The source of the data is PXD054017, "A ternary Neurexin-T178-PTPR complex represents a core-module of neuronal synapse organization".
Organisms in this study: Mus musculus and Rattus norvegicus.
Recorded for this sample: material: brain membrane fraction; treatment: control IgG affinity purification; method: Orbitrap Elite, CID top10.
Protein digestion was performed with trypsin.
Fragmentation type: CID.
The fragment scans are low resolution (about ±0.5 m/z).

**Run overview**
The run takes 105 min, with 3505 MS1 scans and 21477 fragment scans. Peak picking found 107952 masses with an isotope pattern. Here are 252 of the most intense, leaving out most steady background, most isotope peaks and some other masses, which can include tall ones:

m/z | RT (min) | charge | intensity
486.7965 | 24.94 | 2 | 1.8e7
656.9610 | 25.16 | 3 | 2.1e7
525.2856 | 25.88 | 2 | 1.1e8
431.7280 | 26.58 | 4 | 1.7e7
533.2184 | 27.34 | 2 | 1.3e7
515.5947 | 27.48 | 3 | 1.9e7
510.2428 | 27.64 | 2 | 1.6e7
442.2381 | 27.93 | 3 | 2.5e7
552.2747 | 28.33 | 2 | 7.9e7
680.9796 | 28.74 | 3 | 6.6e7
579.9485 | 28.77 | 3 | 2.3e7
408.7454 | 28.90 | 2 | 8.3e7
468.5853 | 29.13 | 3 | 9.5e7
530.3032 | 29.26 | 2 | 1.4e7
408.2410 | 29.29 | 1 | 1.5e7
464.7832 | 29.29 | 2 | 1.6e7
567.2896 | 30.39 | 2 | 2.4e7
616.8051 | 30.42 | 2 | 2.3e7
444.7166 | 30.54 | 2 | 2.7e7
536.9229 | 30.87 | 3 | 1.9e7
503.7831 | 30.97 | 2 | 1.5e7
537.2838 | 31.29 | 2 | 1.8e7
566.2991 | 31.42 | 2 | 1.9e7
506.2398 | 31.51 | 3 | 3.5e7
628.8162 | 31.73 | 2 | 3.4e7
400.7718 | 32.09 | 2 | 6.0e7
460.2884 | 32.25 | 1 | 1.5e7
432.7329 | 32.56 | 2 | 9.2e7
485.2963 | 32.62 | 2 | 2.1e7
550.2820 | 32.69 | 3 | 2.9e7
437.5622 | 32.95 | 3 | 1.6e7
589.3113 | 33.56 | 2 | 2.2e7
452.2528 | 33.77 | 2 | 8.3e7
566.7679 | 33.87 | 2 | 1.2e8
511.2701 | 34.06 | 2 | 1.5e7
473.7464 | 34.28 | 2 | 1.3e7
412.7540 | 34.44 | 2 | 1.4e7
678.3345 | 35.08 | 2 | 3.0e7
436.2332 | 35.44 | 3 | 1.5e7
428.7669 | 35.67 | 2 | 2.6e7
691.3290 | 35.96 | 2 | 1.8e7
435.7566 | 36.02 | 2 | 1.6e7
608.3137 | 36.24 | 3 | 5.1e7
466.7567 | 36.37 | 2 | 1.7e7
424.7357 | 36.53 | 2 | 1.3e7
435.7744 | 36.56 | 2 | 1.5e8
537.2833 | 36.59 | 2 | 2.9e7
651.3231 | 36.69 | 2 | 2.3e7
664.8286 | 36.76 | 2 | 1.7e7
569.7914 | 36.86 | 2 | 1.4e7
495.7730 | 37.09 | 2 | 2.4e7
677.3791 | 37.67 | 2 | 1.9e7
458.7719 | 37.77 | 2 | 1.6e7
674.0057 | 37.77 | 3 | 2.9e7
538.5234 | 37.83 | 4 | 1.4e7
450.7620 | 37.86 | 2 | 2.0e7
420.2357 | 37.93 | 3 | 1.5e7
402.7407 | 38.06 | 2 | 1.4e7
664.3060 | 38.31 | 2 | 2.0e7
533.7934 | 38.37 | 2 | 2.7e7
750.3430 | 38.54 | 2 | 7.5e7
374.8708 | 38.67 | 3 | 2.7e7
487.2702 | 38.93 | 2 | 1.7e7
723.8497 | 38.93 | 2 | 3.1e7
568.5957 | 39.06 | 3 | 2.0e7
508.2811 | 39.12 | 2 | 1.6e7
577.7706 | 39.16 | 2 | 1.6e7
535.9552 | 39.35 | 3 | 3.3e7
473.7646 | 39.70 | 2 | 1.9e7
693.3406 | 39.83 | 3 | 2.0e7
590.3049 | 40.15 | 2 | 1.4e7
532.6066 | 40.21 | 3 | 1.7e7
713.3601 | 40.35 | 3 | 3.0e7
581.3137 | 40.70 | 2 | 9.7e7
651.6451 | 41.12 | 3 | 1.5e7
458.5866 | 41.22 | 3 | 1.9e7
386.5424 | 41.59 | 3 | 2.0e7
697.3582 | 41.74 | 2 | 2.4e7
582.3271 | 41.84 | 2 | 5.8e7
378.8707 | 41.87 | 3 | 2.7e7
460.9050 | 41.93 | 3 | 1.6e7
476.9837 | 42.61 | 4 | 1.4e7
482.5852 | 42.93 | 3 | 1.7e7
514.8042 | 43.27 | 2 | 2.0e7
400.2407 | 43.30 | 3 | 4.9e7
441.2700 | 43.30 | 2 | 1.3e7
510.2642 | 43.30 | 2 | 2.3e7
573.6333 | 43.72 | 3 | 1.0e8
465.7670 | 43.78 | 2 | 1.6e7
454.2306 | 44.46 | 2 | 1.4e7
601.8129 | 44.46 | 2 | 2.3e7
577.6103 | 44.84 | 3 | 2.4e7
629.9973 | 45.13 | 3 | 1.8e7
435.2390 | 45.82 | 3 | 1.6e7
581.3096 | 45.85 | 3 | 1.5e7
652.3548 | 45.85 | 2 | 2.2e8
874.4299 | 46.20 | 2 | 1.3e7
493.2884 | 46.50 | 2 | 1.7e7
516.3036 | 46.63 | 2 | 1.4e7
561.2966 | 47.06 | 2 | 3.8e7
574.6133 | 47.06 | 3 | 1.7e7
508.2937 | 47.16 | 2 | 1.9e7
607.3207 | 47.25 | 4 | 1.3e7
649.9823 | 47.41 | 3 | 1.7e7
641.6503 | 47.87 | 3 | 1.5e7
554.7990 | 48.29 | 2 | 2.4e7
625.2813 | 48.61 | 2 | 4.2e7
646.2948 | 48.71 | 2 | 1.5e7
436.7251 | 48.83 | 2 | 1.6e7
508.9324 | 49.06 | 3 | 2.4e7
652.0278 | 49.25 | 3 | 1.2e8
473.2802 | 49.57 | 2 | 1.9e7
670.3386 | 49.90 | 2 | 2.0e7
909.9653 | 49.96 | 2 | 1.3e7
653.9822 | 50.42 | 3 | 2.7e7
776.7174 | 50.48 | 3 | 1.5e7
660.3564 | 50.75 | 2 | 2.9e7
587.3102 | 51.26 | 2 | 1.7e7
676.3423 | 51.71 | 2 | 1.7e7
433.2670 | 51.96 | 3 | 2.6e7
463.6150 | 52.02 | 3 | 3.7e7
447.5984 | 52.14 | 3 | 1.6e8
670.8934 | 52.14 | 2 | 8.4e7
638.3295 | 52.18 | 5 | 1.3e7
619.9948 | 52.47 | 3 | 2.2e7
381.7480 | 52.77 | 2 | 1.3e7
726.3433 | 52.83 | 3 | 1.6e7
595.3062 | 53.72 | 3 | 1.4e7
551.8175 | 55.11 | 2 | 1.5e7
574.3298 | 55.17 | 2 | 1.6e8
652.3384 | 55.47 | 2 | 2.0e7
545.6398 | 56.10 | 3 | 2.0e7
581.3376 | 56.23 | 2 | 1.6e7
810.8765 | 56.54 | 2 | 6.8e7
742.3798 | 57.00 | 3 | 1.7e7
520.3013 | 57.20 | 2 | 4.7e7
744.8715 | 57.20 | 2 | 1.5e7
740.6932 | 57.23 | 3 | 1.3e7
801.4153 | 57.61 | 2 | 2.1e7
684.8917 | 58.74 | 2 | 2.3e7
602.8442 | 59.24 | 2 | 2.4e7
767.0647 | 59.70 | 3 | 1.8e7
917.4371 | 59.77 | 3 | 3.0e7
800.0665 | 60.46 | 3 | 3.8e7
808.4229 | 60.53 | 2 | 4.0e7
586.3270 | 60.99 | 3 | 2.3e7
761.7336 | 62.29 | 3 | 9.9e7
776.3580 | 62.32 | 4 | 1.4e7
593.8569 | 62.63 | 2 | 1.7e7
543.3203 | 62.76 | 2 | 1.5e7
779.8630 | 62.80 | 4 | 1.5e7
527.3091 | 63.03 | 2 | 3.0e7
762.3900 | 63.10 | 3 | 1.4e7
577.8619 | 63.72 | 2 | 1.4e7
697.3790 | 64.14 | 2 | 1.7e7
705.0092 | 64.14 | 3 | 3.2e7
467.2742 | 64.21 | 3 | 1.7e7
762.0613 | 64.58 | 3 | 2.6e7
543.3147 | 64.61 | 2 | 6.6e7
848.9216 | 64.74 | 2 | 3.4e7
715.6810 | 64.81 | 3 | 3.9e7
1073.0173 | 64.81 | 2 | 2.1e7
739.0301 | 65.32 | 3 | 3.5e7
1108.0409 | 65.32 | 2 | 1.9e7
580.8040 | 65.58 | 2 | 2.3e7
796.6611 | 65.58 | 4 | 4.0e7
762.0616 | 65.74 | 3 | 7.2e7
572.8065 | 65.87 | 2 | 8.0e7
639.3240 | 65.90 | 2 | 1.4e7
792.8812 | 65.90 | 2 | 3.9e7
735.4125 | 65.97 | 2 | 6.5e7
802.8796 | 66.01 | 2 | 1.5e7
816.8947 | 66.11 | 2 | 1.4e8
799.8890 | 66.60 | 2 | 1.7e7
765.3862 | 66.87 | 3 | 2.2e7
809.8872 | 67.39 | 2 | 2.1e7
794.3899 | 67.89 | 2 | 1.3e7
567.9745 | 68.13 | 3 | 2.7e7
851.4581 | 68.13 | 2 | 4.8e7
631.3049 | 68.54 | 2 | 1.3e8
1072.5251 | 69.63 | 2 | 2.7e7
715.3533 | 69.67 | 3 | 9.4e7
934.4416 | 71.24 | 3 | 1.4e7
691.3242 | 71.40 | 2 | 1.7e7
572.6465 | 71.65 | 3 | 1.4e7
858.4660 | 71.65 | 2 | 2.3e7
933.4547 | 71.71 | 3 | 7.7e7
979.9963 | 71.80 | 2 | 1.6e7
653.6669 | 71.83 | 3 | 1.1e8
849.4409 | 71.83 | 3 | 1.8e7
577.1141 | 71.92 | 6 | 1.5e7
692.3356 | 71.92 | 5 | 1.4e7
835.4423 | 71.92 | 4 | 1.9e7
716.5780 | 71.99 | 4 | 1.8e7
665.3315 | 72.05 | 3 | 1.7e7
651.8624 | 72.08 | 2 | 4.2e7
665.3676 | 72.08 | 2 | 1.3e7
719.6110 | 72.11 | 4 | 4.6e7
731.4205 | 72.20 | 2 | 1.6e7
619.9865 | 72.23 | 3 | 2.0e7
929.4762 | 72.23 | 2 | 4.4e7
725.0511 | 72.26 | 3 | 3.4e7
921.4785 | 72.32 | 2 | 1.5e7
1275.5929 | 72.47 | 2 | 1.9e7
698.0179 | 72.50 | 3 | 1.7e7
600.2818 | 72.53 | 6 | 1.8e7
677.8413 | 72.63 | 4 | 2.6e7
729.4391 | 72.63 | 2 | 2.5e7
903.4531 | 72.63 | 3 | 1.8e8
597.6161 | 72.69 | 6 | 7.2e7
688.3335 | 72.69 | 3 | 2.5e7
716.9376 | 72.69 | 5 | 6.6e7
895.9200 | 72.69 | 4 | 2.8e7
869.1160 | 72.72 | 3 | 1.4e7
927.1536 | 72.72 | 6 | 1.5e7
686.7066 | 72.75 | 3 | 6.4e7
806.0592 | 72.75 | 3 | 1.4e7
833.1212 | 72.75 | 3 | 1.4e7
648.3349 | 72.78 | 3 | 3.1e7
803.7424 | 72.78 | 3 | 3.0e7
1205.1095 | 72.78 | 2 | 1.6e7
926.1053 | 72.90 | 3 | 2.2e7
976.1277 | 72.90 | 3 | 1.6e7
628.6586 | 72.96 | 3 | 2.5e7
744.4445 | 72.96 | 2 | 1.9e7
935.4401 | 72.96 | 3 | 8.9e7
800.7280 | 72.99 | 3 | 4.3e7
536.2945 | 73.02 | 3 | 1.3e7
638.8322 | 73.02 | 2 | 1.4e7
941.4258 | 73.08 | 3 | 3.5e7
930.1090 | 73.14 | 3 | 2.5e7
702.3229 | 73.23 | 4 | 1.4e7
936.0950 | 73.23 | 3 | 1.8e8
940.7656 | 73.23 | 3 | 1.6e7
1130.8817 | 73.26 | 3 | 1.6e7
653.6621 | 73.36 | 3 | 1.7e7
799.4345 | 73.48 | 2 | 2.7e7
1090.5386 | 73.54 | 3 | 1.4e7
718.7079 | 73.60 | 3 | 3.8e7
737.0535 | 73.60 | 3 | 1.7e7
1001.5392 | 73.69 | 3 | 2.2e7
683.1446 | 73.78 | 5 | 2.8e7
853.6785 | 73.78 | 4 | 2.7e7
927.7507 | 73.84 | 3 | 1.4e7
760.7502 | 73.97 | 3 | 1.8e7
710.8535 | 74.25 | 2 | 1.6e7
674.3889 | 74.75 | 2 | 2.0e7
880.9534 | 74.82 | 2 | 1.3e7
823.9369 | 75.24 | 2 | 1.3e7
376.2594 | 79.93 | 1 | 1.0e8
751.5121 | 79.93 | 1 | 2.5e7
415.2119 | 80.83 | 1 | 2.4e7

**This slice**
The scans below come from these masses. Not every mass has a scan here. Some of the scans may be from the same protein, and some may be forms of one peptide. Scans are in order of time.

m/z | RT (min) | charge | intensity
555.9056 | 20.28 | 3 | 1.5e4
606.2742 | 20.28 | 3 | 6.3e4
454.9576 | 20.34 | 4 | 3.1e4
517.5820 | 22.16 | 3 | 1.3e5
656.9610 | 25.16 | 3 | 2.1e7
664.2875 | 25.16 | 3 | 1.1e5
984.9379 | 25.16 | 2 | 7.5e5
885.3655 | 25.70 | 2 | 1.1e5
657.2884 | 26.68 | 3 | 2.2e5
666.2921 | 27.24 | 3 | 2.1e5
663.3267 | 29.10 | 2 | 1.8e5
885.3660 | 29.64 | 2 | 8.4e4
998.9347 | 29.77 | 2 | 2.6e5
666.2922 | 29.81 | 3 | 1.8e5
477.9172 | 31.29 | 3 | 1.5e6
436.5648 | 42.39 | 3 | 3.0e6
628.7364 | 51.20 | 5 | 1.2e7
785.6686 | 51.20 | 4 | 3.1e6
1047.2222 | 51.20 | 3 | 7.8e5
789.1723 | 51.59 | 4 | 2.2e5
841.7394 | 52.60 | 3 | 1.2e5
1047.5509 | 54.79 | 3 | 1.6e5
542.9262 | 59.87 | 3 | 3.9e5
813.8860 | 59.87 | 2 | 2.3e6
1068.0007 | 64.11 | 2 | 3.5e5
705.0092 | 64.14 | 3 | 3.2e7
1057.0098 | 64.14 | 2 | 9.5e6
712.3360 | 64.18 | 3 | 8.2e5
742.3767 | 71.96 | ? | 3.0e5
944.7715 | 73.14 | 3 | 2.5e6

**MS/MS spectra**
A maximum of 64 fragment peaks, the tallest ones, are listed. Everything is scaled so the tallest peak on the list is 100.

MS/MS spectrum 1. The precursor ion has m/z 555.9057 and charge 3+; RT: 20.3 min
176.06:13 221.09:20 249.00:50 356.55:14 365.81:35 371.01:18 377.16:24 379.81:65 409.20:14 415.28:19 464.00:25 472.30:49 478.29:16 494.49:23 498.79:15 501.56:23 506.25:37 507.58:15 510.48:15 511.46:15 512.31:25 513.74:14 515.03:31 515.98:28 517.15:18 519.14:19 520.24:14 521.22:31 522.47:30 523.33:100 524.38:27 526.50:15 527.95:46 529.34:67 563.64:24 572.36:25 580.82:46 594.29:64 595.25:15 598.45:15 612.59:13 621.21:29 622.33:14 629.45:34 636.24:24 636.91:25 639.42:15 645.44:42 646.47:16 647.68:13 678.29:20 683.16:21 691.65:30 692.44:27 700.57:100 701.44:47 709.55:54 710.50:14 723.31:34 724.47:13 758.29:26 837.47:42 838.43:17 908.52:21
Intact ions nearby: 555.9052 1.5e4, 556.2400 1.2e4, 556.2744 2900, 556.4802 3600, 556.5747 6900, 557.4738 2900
Sequence: (-17.03)-QHQEDHANEANYAR
Match probability: 99%
Not ruled out: n/a
From: Voltage-dependent L-type calcium channel subunit alpha-1D (Cacna1d, Q99246, Mus musculus)
What each peak is:
ion	m/z
y3	409.20
y5	594.29
y6	723.31
y7	837.47
y8	908.52
y10(2+)	580.82
y11(2+)	645.44
y12(2+)	709.55
y13(3+)	519.14
b2	249.00
b3	377.16
b4	506.25
b5	621.21
b6	758.29
b6(2+)	379.81
b7(2+)	415.28
b8(2+)	472.30
b11(2+)	629.45
a2	221.09
y4 or y9(2+)	523.33
y5+i	595.25
b5+i	622.33
y6+i	724.47
y7+i	838.43

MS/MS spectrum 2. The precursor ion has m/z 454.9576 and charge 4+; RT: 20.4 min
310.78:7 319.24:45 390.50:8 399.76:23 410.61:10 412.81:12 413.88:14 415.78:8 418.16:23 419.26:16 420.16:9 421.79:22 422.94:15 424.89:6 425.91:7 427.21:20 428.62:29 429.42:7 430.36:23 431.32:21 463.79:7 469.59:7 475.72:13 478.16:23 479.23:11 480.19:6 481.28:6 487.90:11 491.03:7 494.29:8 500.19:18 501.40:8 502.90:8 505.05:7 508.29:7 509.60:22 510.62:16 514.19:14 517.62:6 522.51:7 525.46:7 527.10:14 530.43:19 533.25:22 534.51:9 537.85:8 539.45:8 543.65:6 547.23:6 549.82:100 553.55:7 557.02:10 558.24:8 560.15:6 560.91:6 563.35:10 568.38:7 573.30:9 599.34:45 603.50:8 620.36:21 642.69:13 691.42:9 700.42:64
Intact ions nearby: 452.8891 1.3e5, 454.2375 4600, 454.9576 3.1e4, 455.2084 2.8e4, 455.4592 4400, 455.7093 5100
Sequence: RHSTEGEEGDVSDVGSR
Match probability: 99%
Not ruled out: n/a
From: F-box only protein 41 (Fbxo41, Q6NS60, Mus musculus)
What each peak is:
ion	m/z
y3	319.24
y4	418.16
y5	533.25
y6	620.36
b8(2+)	463.79
b10(2+)	549.82
b11(2+)	599.34
b12(2+)	642.69
b13(2+)	700.42

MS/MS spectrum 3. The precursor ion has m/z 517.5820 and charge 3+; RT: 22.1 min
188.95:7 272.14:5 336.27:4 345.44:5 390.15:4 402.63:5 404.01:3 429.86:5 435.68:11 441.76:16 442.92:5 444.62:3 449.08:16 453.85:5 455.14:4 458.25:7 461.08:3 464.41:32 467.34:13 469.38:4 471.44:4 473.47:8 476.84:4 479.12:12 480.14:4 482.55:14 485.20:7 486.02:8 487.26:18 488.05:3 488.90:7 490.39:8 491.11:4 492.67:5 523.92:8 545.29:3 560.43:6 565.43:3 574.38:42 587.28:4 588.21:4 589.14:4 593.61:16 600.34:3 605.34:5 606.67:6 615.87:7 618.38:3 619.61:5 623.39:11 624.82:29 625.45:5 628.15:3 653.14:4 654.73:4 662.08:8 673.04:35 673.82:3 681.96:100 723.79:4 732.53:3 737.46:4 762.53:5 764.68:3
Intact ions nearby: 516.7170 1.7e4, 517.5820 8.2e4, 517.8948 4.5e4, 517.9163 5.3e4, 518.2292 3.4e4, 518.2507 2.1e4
Sequence: STNTTIEDEDAKAR
Match probability: 99%
Not ruled out: n/a
From: Calcium/calmodulin-dependent protein kinase type II subunit beta (Camk2b, P28652, Mus musculus)
What each peak is:
ion	m/z
y5	560.43
y8(2+)	467.34
y10(2+)	574.38
y11(2+)	624.82
y12(2+)	681.96
b6	618.38
y12-18(2+)	673.04
b5-18 or b9-18(2+)	487.26

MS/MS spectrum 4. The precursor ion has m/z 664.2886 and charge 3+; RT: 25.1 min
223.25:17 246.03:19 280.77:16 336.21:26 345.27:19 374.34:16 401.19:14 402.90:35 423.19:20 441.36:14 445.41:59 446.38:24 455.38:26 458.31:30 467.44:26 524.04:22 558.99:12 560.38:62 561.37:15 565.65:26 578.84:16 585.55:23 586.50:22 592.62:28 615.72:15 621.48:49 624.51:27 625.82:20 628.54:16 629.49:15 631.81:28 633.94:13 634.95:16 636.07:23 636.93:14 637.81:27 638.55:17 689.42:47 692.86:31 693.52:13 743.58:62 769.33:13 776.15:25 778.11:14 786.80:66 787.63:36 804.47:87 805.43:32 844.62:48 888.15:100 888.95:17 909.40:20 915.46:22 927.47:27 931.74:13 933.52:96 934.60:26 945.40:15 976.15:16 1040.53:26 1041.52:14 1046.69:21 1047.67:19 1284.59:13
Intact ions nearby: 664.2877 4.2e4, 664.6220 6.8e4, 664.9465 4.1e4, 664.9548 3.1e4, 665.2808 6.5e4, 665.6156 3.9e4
Against scan 3, this peptide measures about 440.12 Da heavier. Recurring here: that scan's y5 and y8(2+). Shifted by that mass, divided by the ion's charge: that scan's y11(2+) to 844.62 (y15(2+) here).
Sequence: ESSDSTNTTIEDEDAKAR and a sodium ion in place of a proton (+21.982 Da), position not fixed by the fragments
Match probability: 90%
Not ruled out: n/a
From: Calcium/calmodulin-dependent protein kinase type II subunit beta (Camk2b, P28652, Mus musculus)
What each peak is:
ion	m/z
y3	374.34
y4	445.41
y4(2+)	223.25
y5	560.38
y5(2+)	280.77
y6	689.42
y6(2+)	345.27
y7	804.47
y7(2+)	402.90
y8	933.52
y8(2+)	467.44
y9	1046.69
y9(2+)	524.04
y14(2+)	776.15
y15(2+)	844.62
y16(2+)	888.15
y16(3+)	592.62
y17(2+)	931.74
y17(3+)	621.48
b9	945.40
y8-18	915.46
b4-18	423.19
b10-18	1040.53
b11-18(2+)	585.55
b12-18	1284.59
y4+i	446.38
y5+i	561.37
y7+i	805.43
y8+i	934.60
b10-18+i	1041.52

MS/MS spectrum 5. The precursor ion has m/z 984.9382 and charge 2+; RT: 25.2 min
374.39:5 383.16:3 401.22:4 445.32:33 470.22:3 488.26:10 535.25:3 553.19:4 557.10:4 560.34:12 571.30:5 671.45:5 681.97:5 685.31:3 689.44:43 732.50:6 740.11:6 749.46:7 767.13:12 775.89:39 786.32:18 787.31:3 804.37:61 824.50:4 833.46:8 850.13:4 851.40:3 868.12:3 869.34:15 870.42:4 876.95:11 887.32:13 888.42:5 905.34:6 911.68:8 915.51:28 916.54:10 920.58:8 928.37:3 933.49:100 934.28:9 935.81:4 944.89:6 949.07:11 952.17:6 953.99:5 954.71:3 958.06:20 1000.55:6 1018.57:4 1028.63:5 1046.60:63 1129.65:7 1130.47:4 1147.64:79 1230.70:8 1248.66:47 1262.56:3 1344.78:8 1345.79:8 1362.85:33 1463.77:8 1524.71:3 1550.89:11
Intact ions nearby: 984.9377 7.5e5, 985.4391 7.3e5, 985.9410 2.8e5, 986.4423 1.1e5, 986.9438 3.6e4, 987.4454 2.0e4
Compared with scan 4, the neutral mass is about 21.98 Da lighter. Recurring here: scan 4's y3, y4, y5, y6, y8, y9 and y14(2+). Shifted by that mass, divided by the ion's charge: that scan's y15(2+) to 833.46, y16(2+) to 876.95, y17(2+) to 920.58.
Sequence: ESSDSTNTTIEDEDAKAR
Match probability: 99%
Not ruled out: n/a
From: Calcium/calmodulin-dependent protein kinase type II subunit beta (Camk2b, P28652, Mus musculus)
What each peak is:
ion	m/z
y3	374.39
y4	445.32
y5	560.34
y6	689.44
y8	933.49
y9	1046.60
y10	1147.64
y11	1248.66
y12	1362.85
y12(2+)	681.97
y13	1463.77
y13(2+)	732.50
y14	1550.89
y14(2+)	775.89
y15(2+)	833.46
y16(2+)	876.95
y17(2+)	920.58
b14	1524.71
y6-18	671.45
y8-18	915.51
y9-18	1028.63
y10-18	1129.65
y11-18	1230.70
y12-18	1344.78
y14-18(2+)	767.13
y17-18(2+)	911.68
b4-18	401.22
b5-18	488.26
b9-18	905.34
b10-18	1018.57
b12-18	1262.56
y7 or b8-18	804.37
y8-18+i	916.54
y10-18+i	1130.47

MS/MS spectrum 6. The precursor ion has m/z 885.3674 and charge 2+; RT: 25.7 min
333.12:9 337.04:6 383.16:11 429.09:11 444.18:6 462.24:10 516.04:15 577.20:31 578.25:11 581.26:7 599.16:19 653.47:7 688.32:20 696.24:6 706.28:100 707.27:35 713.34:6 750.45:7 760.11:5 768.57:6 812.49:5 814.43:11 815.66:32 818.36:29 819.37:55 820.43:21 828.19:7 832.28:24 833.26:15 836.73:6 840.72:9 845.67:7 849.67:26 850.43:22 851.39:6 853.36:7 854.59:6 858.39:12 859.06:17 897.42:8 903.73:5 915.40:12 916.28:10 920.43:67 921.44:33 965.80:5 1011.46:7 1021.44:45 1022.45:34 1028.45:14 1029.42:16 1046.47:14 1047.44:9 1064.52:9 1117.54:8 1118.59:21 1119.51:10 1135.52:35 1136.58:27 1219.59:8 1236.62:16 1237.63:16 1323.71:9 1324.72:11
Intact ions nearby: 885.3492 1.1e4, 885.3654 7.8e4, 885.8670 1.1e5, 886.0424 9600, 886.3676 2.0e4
Sequence: ESS(+27.99)DSTNTTIEDEDAK
Match probability: 35%
Not ruled out: ES(+27.99)SDSTNTTIEDEDAK (confidence 35%); (+27.99)-ESSDSTNTTIEDEDAK (confidence 15%); something unlisted (confidence 15%)
Same sequence; the site is what is uncertain.
From: Calcium/calmodulin-dependent protein kinase type II subunit beta (Camk2b, P28652, Mus musculus)
What each peak is, assuming the first:
ion	m/z
y3	333.12
y4	462.24
y5	577.20
y6	706.28
y7	819.37
y8	920.43
y9	1021.44
y10	1135.52
y11	1236.62
y12	1323.71
b10	1064.52
y4-18	444.18
y6-18	688.32
y10-18	1117.54
y10-17	1118.59
y11-17	1219.59
y12-18(2+)	653.47
b4-18	429.09
b8-18	832.28
b10-18	1046.47
y5+i	578.25
y6+i	707.27
y7+i	820.43
y8+i	921.44
y9+i	1022.45
y10-17+i	1119.51
y10+i	1136.58
y11+i	1237.63

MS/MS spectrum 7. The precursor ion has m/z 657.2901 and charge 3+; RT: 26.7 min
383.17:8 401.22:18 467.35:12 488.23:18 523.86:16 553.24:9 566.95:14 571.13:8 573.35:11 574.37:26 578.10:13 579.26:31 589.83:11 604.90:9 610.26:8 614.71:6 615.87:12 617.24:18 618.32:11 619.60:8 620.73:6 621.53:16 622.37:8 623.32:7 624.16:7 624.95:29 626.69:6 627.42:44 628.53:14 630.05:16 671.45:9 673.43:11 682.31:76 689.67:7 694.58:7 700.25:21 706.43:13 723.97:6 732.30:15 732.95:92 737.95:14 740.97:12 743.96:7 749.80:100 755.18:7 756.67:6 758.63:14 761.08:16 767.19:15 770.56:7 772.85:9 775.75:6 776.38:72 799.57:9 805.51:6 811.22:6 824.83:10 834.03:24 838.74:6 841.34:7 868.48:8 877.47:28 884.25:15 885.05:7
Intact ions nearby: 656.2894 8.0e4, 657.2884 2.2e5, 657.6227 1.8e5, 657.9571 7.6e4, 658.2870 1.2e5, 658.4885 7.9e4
Relative to scan 5, the neutral mass is about 0.99 Da heavier. Recurring here: scan 5's y12(2+), y13(2+) and y14(2+).
Sequence: ESSDSTN(+0.98)TTIEDEDAKAR
Match probability: 95%
Not ruled out: n/a
From: Calcium/calmodulin-dependent protein kinase type II subunit beta (Camk2b, P28652, Mus musculus)
What each peak is:
ion	m/z
y9(2+)	523.86
y10(2+)	574.37
y11(2+)	624.95
y12(2+)	682.31
y13(2+)	732.95
y14(2+)	776.38
y15(2+)	834.03
y16(2+)	877.47
b4-18	401.22

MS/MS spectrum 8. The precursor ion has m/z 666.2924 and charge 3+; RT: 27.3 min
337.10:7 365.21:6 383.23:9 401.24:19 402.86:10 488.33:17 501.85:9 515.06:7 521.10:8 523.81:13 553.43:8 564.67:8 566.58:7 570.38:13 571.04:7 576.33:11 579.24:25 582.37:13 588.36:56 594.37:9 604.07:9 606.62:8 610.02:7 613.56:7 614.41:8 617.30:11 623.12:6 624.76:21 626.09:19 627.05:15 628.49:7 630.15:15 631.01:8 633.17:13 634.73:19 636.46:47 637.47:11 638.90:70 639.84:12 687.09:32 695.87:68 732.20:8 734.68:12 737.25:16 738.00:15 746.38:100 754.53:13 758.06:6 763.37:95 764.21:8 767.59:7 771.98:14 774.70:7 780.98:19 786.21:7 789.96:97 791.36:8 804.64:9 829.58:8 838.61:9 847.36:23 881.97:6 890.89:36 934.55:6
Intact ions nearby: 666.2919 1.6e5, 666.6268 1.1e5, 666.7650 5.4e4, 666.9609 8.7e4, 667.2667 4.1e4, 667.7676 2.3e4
Sequence: ESSDSTNTT(+27.99)IEDEDAKAR
Match probability: 45%
Not ruled out: ESSDST(+27.99)NTTIEDEDAKAR (confidence 20%); ESSDSTNT(+27.99)TIEDEDAKAR (confidence 20%); something unlisted (confidence 15%)
Same sequence; the site is what is uncertain.
From: Calcium/calmodulin-dependent protein kinase type II subunit beta (Camk2b, P28652, Mus musculus)
What each peak is, assuming the first:
ion	m/z
y11(2+)	638.90
y12(2+)	695.87
y13(2+)	746.38
y14(2+)	789.96
y15(2+)	847.36
y16(2+)	890.89
y17(2+)	934.55
y9(2+) or b10-18(2+)	523.81
a6 or y10-18(2+)	579.24
y10(2+) or b11-18(2+)	588.36

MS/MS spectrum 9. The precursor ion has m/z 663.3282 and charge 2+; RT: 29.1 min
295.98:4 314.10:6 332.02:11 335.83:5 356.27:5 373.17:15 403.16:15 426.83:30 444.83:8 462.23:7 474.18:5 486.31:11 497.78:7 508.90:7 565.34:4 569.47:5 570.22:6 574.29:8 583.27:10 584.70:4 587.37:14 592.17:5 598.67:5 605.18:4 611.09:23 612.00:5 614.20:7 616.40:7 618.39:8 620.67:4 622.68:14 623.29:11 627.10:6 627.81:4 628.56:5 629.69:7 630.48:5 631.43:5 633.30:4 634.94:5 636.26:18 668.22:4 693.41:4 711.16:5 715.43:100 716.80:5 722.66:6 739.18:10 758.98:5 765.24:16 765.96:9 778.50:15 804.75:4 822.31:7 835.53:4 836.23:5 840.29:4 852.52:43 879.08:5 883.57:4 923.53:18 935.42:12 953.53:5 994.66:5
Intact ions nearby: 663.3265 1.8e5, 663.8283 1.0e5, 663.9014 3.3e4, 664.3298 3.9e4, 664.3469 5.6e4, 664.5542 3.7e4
Sequence: (+27.99)-SSEAAHGATLPTR
Match probability: 40%
Not ruled out: SS(+27.99)EAAHGATLPTR (confidence 25%); S(+27.99)SEAAHGATLPTR (confidence 20%)
Same sequence; the site is what is uncertain.
From: Spectrin beta chain (Sptbn2, Q68FG2, Mus musculus)
What each peak is, assuming the first:
ion	m/z
y3	373.17
y4	486.31
y5	587.37
y7	715.43
y8	852.52
y8(2+)	426.83
y9	923.53
b3	332.02
b4	403.16
b5	474.18
b7	668.22
b8	739.18
b9	840.29
b10	953.53
y3-17	356.27
y8-17	835.53
b3-18	314.10
b9-18	822.31
b10-18	935.42
a6	583.27

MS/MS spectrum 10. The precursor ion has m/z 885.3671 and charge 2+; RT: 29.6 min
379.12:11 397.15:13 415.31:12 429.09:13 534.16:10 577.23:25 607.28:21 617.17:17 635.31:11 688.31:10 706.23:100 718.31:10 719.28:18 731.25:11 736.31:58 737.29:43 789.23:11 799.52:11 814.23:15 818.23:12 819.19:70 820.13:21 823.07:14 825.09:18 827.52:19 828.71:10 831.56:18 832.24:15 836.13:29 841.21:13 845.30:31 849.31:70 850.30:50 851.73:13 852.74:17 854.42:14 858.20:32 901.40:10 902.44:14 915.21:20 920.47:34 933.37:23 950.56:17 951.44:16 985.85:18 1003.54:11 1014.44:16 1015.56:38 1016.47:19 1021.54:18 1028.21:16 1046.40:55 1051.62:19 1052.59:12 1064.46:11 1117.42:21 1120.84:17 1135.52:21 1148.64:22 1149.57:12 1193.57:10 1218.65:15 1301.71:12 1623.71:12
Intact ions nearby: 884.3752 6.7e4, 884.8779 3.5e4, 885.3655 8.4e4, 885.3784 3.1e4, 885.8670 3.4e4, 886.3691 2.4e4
Sequence: (+27.99)-ESSDSTNTTIEDEDAK
Match probability: 75%
Not ruled out: ES(+27.99)SDSTNTTIEDEDAK (confidence 5%); ESS(+27.99)DSTNTTIEDEDAK (confidence 5%); something unlisted (confidence 15%)
Same sequence; the site is what is uncertain.
From: Calcium/calmodulin-dependent protein kinase type II subunit beta (Camk2b, P28652, Mus musculus)
What each peak is, assuming the first:
ion	m/z
y5	577.23
y6	706.23
y7	819.19
y8	920.47
y9	1021.54
y10	1135.52
b5	534.16
b6	635.31
b10	1064.46
b11	1193.57
b15	1623.71
y6-18	688.31
y8-18	902.44
y9-18	1003.54
y10-18	1117.42
b4-18	429.09
b6-18	617.17
b7-18	731.25
b8-18	832.24
b9-18	933.37
b10-18	1046.40
a6	607.28
y7+i	820.13

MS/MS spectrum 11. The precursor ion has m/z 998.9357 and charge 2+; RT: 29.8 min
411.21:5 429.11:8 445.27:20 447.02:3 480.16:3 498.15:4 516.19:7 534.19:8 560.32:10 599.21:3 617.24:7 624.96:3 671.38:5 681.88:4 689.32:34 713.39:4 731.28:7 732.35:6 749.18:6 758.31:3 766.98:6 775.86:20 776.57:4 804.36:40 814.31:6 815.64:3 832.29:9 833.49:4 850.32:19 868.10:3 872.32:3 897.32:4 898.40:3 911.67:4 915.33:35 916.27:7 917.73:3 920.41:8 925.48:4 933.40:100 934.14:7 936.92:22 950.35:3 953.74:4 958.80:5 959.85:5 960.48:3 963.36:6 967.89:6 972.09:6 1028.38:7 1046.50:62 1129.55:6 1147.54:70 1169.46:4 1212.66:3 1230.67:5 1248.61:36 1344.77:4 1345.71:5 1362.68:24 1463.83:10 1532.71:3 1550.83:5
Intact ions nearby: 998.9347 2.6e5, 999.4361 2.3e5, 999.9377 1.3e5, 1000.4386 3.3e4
Relative to scan 5, this peptide measures about 27.99 Da heavier. The peaks in common include scan 5's y10, y11, y12, y12(2+), y13, y14, y14(2+) and y17(2+).
Sequence: (+27.99)-ESSDSTNTTIEDEDAKAR
Match probability: 85%
Not ruled out: something unlisted (confidence 15%)
From: Calcium/calmodulin-dependent protein kinase type II subunit beta (Camk2b, P28652, Mus musculus)
What each peak is:
ion	m/z
y4	445.27
y5	560.32
y6	689.32
y7	804.36
y8	933.40
y9	1046.50
y10	1147.54
y11	1248.61
y11(2+)	624.96
y12	1362.68
y12(2+)	681.88
y13	1463.83
y14	1550.83
y14(2+)	775.86
y17(2+)	920.41
b4	447.02
b5	534.19
b7	749.18
b8	850.32
y6-18	671.38
y10-18	1129.55
y11-18	1230.67
y12-17	1345.71
y14-18	1532.71
b4-18	429.11
b5-18	516.19
b6-18	617.24
b7-18	731.28
b8-18	832.29

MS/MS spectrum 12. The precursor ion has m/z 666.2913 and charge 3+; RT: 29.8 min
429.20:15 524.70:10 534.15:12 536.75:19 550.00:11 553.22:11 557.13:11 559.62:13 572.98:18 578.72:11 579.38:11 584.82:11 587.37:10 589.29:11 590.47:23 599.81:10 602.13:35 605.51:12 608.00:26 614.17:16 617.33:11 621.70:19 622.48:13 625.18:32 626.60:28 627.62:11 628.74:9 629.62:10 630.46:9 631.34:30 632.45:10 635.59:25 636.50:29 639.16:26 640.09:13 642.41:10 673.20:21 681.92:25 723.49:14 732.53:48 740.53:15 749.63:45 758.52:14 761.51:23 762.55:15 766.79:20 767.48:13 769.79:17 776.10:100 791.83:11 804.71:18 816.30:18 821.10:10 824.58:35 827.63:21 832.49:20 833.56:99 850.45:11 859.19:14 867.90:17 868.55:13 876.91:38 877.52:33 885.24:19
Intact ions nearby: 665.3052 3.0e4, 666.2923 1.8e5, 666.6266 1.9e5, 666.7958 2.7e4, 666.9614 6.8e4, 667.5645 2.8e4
Sequence: (+27.99)-ESSDSTNTTIEDEDAKAR
Match probability: 20%
Not ruled out: ES(+27.99)SDSTNTTIEDEDAKAR (confidence 15%); something unlisted (confidence 65%)
Same sequence; the site is what is uncertain.
From: Calcium/calmodulin-dependent protein kinase type II subunit beta (Camk2b, P28652, Mus musculus), if the peptide is right
What each peak is, assuming the first:
ion	m/z
y11(2+)	625.18
y12(2+)	681.92
y13(2+)	732.53
y14(2+)	776.10
y15(2+)	833.56
b5	534.15
b8	850.45

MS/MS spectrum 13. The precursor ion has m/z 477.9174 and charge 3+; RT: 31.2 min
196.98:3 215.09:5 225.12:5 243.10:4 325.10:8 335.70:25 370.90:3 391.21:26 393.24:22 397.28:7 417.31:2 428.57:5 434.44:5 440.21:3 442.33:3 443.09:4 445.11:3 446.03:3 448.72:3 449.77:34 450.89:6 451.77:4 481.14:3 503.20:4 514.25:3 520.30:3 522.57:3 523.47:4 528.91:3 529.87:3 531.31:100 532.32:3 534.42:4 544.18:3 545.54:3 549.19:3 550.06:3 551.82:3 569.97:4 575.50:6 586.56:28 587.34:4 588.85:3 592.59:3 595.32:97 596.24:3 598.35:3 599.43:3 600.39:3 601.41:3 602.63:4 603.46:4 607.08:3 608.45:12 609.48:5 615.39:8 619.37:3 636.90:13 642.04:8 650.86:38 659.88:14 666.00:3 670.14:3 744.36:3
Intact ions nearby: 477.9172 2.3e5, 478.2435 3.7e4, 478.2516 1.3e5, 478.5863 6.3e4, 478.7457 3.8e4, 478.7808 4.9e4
Sequence: LT(+27.99)QYIDGQGRPR
Match probability: 80%
Not ruled out: (+27.99)-LTQYIDGQGRPR (confidence 10%)
Same sequence; the site is what is uncertain.
From: Calcium/calmodulin-dependent protein kinase type II subunit beta (Camk2b, P28652, Mus musculus) (or a close relative)
What each peak is, assuming the first:
ion	m/z
y6(2+)	335.70
y7(2+)	393.24
y8(2+)	449.77
y9(2+)	531.31
y11(2+)	659.88
b2	243.10
y10-18(2+)	586.56
y11-18(2+)	650.86
y10(2+) or y5-18	595.32

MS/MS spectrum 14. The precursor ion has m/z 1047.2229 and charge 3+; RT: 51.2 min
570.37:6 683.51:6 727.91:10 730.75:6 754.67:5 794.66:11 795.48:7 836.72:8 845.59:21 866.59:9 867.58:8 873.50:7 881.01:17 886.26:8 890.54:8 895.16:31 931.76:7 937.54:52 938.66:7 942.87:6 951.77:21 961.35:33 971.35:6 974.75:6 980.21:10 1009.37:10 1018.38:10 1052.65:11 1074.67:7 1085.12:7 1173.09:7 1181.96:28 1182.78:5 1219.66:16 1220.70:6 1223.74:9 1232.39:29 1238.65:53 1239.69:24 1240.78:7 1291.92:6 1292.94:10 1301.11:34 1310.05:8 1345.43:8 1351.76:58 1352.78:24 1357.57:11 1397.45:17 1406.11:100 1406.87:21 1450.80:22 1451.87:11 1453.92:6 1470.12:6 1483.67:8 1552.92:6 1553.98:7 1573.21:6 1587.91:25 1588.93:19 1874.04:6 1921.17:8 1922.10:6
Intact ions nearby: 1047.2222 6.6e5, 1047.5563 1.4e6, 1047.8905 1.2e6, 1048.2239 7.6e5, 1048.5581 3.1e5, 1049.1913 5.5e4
Sequence: NSKPIHTTILNPHVHVIGEDAAC(+57.02)IAYIR
Match probability: 99%
Not ruled out: n/a
From: Calcium/calmodulin-dependent protein kinase type II subunit beta (Camk2b, P28652, Mus musculus) (or a close relative)
What each peak is:
ion	m/z
y7	866.59
y8	937.54
y9	1052.65
y11	1238.65
y12	1351.76
y13	1450.80
y14	1587.91
y14(2+)	794.66
y17	1921.17
y17(2+)	961.35
y18(2+)	1018.38
y19(2+)	1074.67
y20(3+)	754.67
y21(2+)	1181.96
y22(2+)	1232.39
y23(2+)	1301.11
y24(2+)	1357.57
y25(2+)	1406.11
y26(2+)	1470.12
b11	1219.66
b13	1453.92
b14	1552.92
b15(2+)	845.59
b16(2+)	895.16
b17(2+)	951.77
b18(2+)	980.21
b24(2+)	1310.05
b25(2+)	1345.43
y23-18(2+)	1291.92
b15-18(2+)	836.72
b16-18(2+)	886.26
b18-18(2+)	971.35
y27(3+) or y18-18(2+)	1009.37
y8+i	938.66
y11+i	1239.69
y12+i	1352.78
y13+i	1451.87
b14+i	1553.98
y14+i	1588.93
y17+i	1922.10

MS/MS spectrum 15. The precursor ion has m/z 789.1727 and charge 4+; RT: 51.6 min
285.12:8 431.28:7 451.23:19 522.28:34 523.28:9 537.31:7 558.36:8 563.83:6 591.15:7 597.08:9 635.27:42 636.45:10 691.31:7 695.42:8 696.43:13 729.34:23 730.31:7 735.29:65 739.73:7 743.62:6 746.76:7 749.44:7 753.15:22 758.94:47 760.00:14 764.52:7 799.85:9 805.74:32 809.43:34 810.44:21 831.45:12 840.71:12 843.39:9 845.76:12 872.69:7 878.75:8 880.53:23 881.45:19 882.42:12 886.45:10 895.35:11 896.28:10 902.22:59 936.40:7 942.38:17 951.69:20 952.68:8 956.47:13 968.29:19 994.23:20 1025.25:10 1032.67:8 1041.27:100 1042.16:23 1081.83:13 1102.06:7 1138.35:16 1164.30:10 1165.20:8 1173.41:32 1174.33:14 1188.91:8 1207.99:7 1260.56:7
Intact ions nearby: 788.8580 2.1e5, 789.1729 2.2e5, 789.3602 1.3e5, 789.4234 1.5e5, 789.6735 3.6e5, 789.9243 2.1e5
Relative to scan 14, this peptide measures about 14.01 Da heavier. The peaks in common include scan 14's b15(2+), b16(2+) and b17(2+). Shifted by that mass, divided by the ion's charge: that scan's y7 to 880.53, y17(2+) to 968.29, y18(2+) to 1025.25, y19(2+) to 1081.83.
Sequence: NSKPIHTTILNPHVHVIGEDAAC(+71.04)IAYIR
Match probability: 75%
Not ruled out: something unlisted (confidence 25%)
From: Calcium/calmodulin-dependent protein kinase type II subunit beta (Camk2b, P28652, Mus musculus) (or a close relative), if the peptide is right
What each peak is:
ion	m/z
y3	451.23
y4	522.28
y5	635.27
y6	809.43
y7	880.53
y17(2+)	968.29
y18(2+)	1025.25
y19(2+)	1081.83
y20(2+)	1138.35
b15(2+)	845.76
b16(2+)	895.35
b16(3+)	597.08
b17(2+)	951.69
b20(2+)	1102.06
b20(3+)	735.29
b21(3+)	758.94
b22(2+)	1173.41
b23(3+)	840.71
b25(3+)	902.22
b26(3+)	956.47
b22-18(2+)	1164.30
b16-17(2+) or b16-18(2+)	886.45
y25(3+) or b17-18(2+)	942.38
y5+i	636.45
y6+i	810.44

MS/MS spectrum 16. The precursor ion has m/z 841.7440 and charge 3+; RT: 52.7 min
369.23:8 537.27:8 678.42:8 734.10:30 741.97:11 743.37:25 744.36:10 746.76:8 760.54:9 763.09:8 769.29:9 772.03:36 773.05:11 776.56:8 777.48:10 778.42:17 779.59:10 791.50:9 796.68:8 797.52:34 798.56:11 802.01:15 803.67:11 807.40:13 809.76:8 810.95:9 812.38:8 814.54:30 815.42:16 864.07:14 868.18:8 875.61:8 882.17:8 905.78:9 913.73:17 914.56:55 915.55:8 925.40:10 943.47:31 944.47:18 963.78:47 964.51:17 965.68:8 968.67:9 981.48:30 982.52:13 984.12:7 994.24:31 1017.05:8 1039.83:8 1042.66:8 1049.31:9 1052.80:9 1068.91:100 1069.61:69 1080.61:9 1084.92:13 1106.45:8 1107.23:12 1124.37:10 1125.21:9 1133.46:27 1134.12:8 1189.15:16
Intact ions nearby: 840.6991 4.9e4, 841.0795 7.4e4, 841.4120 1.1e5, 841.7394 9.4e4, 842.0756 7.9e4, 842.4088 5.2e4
Sequence: LPTPQPYPSPQDC(+57.02)VEATVC(+57.02)HVK
Match probability: 90%
Not ruled out: n/a
From: Apoptosis-inducing factor 3 (Aifm3, Q3TY86, Mus musculus)
What each peak is:
ion	m/z
y6	743.37
y7	814.54
y8	943.47
y9	1042.66
y13(2+)	772.03
y15(2+)	864.07
y17(2+)	994.24
y19(2+)	1106.45
b5	537.27
b7	797.52
b9	981.48
b21(2+)	1189.15
y13-18(2+)	763.09
b9-17	964.51
y6+i	744.36
b7+i	798.56
y8+i	944.47
b9-17+i	965.68
b9+i	982.52

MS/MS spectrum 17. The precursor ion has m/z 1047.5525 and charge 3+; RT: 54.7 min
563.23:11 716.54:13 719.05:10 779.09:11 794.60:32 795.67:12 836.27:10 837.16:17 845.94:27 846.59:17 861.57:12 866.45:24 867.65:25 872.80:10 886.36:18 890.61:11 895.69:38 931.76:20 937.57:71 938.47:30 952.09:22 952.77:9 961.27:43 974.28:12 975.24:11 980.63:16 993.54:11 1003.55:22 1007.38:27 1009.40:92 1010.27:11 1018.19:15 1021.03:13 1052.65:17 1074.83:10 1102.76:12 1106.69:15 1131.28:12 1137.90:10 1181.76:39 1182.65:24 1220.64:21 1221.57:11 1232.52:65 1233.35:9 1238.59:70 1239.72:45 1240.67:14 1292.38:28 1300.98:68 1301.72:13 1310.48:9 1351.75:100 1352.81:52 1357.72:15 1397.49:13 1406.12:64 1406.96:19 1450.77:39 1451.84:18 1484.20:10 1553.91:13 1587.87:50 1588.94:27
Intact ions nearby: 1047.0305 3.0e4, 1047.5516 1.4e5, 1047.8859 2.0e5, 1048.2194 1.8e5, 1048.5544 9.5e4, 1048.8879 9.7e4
Compared with scan 14, this peptide measures about 0.99 Da heavier. The peaks in common include that scan's y12, y13, y14, y14(2+), y17(2+), y22(2+), y24(2+) and y25(2+).
Sequence: NSKPIHTTILN(+0.98)PHVHVIGEDAAC(+57.02)IAYIR
Match probability: 50%
Not ruled out: N(+0.98)SKPIHTTILNPHVHVIGEDAAC(+57.02)IAYIR (confidence 10%); something unlisted (confidence 40%)
Same sequence; the site is what is uncertain.
From: Calcium/calmodulin-dependent protein kinase type II subunit beta (Camk2b, P28652, Mus musculus) (or a close relative), if the peptide is right
What each peak is, assuming the first:
ion	m/z
y7	866.45
y8	937.57
y9	1052.65
y10	1181.76
y11	1238.59
y12	1351.75
y13	1450.77
y14	1587.87
y14(2+)	794.60
y15(3+)	563.23
y17(2+)	961.27
y22(2+)	1232.52
y24(2+)	1357.72
y25(2+)	1406.12
b14	1553.91
b15(2+)	845.94
b16(2+)	895.69
b20(2+)	1102.76
b24(2+)	1310.48
y23-18(2+)	1292.38
b15-18(2+)	837.16
b18(2+) or y26(3+)	980.63
b11 or y11-18	1220.64
y8+i	938.47
y10+i	1182.65
y11+i	1239.72
y12+i	1352.81
y13+i	1451.84
y14+i	1588.94

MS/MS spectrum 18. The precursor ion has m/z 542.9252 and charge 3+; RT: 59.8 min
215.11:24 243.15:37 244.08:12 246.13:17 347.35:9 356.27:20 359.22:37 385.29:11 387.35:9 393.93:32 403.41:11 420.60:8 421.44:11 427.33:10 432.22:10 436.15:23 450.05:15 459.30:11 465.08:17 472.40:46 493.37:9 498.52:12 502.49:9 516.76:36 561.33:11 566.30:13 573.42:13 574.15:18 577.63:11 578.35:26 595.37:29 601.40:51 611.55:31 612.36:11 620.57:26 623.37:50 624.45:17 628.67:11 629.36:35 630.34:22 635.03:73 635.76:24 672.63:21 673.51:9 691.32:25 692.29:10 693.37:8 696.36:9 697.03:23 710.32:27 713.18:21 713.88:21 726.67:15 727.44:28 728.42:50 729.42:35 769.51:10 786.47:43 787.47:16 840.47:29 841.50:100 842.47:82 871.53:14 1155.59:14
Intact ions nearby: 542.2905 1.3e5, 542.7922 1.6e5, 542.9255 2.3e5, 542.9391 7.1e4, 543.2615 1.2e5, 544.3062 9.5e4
Sequence: FSSC(+57.02)IDMGQELLAR
Match probability: 99%
Not ruled out: n/a
From: Spectrin beta chain (Sptbn2, Q68FG2, Mus musculus)
What each peak is:
ion	m/z
y2	246.13
y3	359.22
y4	472.40
y5	601.40
y6	729.42
y7	786.47
y7(2+)	393.93
y8(2+)	459.30
y9(2+)	516.76
y10(2+)	573.42
y12(2+)	697.03
b5	595.37
b6	710.32
b7(2+)	421.44
b10	1155.59
b10(2+)	578.35
b11(2+)	635.03
b12(2+)	691.32
y7+i	787.47

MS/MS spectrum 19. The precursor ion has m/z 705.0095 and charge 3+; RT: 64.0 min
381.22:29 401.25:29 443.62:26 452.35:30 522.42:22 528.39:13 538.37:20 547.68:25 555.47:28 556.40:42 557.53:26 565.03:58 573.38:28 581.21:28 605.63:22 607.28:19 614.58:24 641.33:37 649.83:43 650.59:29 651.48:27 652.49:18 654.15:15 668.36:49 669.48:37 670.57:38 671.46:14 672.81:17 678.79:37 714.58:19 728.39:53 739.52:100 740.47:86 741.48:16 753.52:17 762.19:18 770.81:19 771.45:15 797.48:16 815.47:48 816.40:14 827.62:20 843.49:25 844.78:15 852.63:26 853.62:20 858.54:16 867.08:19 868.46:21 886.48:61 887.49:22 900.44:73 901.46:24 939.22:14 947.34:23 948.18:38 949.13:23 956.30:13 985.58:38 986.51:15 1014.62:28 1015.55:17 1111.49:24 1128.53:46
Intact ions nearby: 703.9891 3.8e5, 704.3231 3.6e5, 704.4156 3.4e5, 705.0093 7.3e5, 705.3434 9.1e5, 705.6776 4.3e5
Sequence: TTEQLIEAVNNGDFEAYAK
Match probability: 99%
Not ruled out: n/a
From: Calcium/calmodulin-dependent protein kinase type II subunit beta (Camk2b, P28652, Mus musculus)
What each peak is:
ion	m/z
y3	381.22
y4	452.35
y5	581.21
y6	728.39
y7	843.49
y8	900.44
y9	1014.62
y10	1128.53
y10(2+)	565.03
y11(2+)	614.58
y12(2+)	649.83
y13(2+)	714.58
y14(2+)	770.81
y15(2+)	827.62
y17(2+)	956.30
b5	573.38
b7	815.47
b8	886.48
b9	985.58
b11(2+)	607.28
b16(2+)	867.08
y10-17	1111.49
b6-18	668.36
b7-18	797.48
b8-18	868.46
b7+i	816.40
b8+i	887.49
y8+i	901.46
b9+i	986.51
y9+i	1015.55

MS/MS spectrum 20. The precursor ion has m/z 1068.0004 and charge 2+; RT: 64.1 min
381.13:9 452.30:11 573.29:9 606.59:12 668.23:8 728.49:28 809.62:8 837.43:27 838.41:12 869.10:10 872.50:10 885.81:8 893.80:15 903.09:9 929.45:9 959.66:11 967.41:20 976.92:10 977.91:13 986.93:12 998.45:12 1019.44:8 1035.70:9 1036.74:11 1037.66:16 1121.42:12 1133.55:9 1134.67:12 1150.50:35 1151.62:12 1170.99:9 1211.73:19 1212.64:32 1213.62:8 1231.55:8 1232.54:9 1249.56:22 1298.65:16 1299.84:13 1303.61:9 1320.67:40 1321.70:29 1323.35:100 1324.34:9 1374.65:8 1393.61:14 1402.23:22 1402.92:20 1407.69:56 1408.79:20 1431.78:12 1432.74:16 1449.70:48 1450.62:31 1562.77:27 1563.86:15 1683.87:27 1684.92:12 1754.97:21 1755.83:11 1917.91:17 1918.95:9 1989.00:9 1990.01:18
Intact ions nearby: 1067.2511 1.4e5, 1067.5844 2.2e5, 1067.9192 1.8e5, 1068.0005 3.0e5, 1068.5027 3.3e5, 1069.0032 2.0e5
Against scan 19, the neutral mass is about 21.98 Da heavier. The peaks in common include scan 19's b5, y3, y4 and y6. Moved by the same mass: scan 19's y10 to 1150.50.
Sequence: TTEQLIEAVNNGDFEAYAK with a sodium ion in place of a proton (+21.982 Da); the site is not settled
Match probability: 90%
Not ruled out: n/a
From: Calcium/calmodulin-dependent protein kinase type II subunit beta (Camk2b, P28652, Mus musculus)
What each peak is:
ion	m/z
y3	381.13
y4	452.30
y6	728.49
y10	1150.50
y11	1249.56
y12	1320.67
y13	1449.70
y14	1562.77
b5	573.29
b13	1407.69
b15	1683.87
b16	1754.97
b17	1917.91
b18	1989.00
y9-17	1019.44
y10-17	1133.55
y11-18	1231.55
y11-17	1232.54
y12-17	1303.61
y13-17	1432.74
y10+i	1151.62
y12+i	1321.70
b13+i	1408.79
y13+i	1450.62
y14+i	1563.86
b15+i	1684.92
b16+i	1755.83
b17+i	1918.95

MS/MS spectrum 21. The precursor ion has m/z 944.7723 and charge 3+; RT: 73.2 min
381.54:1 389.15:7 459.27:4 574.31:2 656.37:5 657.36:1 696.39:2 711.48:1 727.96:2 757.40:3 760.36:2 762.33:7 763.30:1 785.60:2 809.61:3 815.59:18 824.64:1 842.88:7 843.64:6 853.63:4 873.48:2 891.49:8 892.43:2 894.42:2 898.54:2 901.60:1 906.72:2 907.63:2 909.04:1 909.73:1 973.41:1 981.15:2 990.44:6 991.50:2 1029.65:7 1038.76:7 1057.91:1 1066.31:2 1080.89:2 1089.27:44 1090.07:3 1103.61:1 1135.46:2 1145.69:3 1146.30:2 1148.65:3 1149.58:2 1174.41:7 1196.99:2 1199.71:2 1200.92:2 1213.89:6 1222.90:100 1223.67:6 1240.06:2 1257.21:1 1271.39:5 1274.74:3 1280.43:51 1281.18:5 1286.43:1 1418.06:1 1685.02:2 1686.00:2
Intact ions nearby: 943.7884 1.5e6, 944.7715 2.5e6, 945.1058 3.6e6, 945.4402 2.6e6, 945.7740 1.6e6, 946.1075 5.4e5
Sequence: IC(+57.02)DPGLTS(+27.99)FEPEALGNLVEGMDFHR
Match probability: 80%
Not ruled out: IC(+57.02)DPGLT(+27.99)SFEPEALGNLVEGMDFHR (confidence 5%)
Same sequence; the site is what is uncertain.
From: Calcium/calmodulin-dependent protein kinase type II subunit beta (Camk2b, P28652, Mus musculus)
What each peak is, assuming the first:
ion	m/z
y3	459.27
y4	574.31
y6	762.33
y7	891.49
y8	990.44
y9	1103.61
y11	1274.74
y15(2+)	842.88
y17(2+)	981.15
y18(2+)	1038.76
y19(2+)	1089.27
y20(2+)	1145.69
y22(2+)	1222.90
y22(3+)	815.59
y23(2+)	1280.43
b3	389.15
b6	656.37
b7	757.40
b10	1148.65
y14-18(2+)	785.60
y16-18(2+)	898.54
y18-18(2+)	1029.65
b6+i	657.36
y6+i	763.30
y7+i	892.43
b10+i	1149.58

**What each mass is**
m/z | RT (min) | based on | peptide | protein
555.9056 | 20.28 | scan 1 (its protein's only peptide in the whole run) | (-17.03)-QHQEDHANEANYAR | Cacna1d (rests on one peptide)
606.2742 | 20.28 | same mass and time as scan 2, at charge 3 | RHSTEGEEGDVSDVGSR | Fbxo41
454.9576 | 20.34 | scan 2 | RHSTEGEEGDVSDVGSR | Fbxo41
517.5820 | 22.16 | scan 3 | STNTTIEDEDAKAR | Camk2b
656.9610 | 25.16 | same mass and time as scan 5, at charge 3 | ESSDSTNTTIEDEDAKAR | Camk2b
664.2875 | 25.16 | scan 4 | ESSDSTNTTIEDEDAKAR and a sodium ion in place of a proton (+21.982 Da), position not fixed by the fragments | Camk2b
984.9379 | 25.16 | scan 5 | ESSDSTNTTIEDEDAKAR | Camk2b
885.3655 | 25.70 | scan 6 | ESS(+27.99)DSTNTTIEDEDAK (site uncertain) | Camk2b
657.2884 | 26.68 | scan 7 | ESSDSTN(+0.98)TTIEDEDAKAR | Camk2b
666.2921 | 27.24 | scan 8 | ESSDSTNTT(+27.99)IEDEDAKAR (site uncertain) | Camk2b
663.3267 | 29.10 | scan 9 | (+27.99)-SSEAAHGATLPTR (site uncertain) | Sptbn2
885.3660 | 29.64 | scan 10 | (+27.99)-ESSDSTNTTIEDEDAK (site uncertain) | Camk2b
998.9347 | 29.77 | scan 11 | (+27.99)-ESSDSTNTTIEDEDAKAR | Camk2b
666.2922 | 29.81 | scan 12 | (+27.99)-ESSDSTNTTIEDEDAKAR (only a guess) | Camk2b, if the peptide is right
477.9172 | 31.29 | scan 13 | LT(+27.99)QYIDGQGRPR (site uncertain) | Camk2b (or a close relative)
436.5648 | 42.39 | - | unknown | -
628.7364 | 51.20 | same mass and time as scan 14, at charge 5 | NSKPIHTTILNPHVHVIGEDAAC(+57.02)IAYIR | Camk2b (or a close relative)
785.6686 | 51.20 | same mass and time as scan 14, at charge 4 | NSKPIHTTILNPHVHVIGEDAAC(+57.02)IAYIR | Camk2b (or a close relative)
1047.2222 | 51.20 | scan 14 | NSKPIHTTILNPHVHVIGEDAAC(+57.02)IAYIR | Camk2b (or a close relative)
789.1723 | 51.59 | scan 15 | NSKPIHTTILNPHVHVIGEDAAC(+71.04)IAYIR (uncertain) | Camk2b (or a close relative), if the peptide is right
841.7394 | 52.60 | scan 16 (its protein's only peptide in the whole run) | LPTPQPYPSPQDC(+57.02)VEATVC(+57.02)HVK | Aifm3 (rests on one peptide)
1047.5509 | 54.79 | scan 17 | NSKPIHTTILN(+0.98)PHVHVIGEDAAC(+57.02)IAYIR (uncertain) | Camk2b (or a close relative), if the peptide is right
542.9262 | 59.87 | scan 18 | FSSC(+57.02)IDMGQELLAR | Sptbn2
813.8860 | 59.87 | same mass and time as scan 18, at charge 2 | FSSC(+57.02)IDMGQELLAR | Sptbn2
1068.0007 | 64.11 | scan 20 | TTEQLIEAVNNGDFEAYAK, carrying a sodium ion in place of a proton (+21.982 Da) at an undetermined site | Camk2b
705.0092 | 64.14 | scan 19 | TTEQLIEAVNNGDFEAYAK | Camk2b
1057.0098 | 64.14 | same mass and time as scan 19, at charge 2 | TTEQLIEAVNNGDFEAYAK | Camk2b
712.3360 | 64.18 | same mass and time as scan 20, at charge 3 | TTEQLIEAVNNGDFEAYAK plus a sodium ion in place of a proton (+21.982 Da), site not determined | Camk2b
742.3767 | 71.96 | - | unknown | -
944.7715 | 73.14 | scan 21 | IC(+57.02)DPGLTS(+27.99)FEPEALGNLVEGMDFHR (site uncertain) | Camk2b

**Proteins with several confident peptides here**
- Scans 3, 4, 5, 6, 7, 8, 10, 11, 13, 14, 19, 20 and 21: 7 peptides of Calcium/calmodulin-dependent protein kinase type II subunit beta (Camk2b, P28652, Mus musculus). These scans cover residues 393-410, 417-460 and 470-509 of its 542 residues. 2 of the peptides could also come from a close relative. Scans 12, 15 and 17 may belong here too.
- Scans 9 and 18: 2 peptides of Spectrin beta chain (Sptbn2, Q68FG2, Mus musculus). These scans cover residues 1963-1976 and 2199-2211 of its 2388 residues.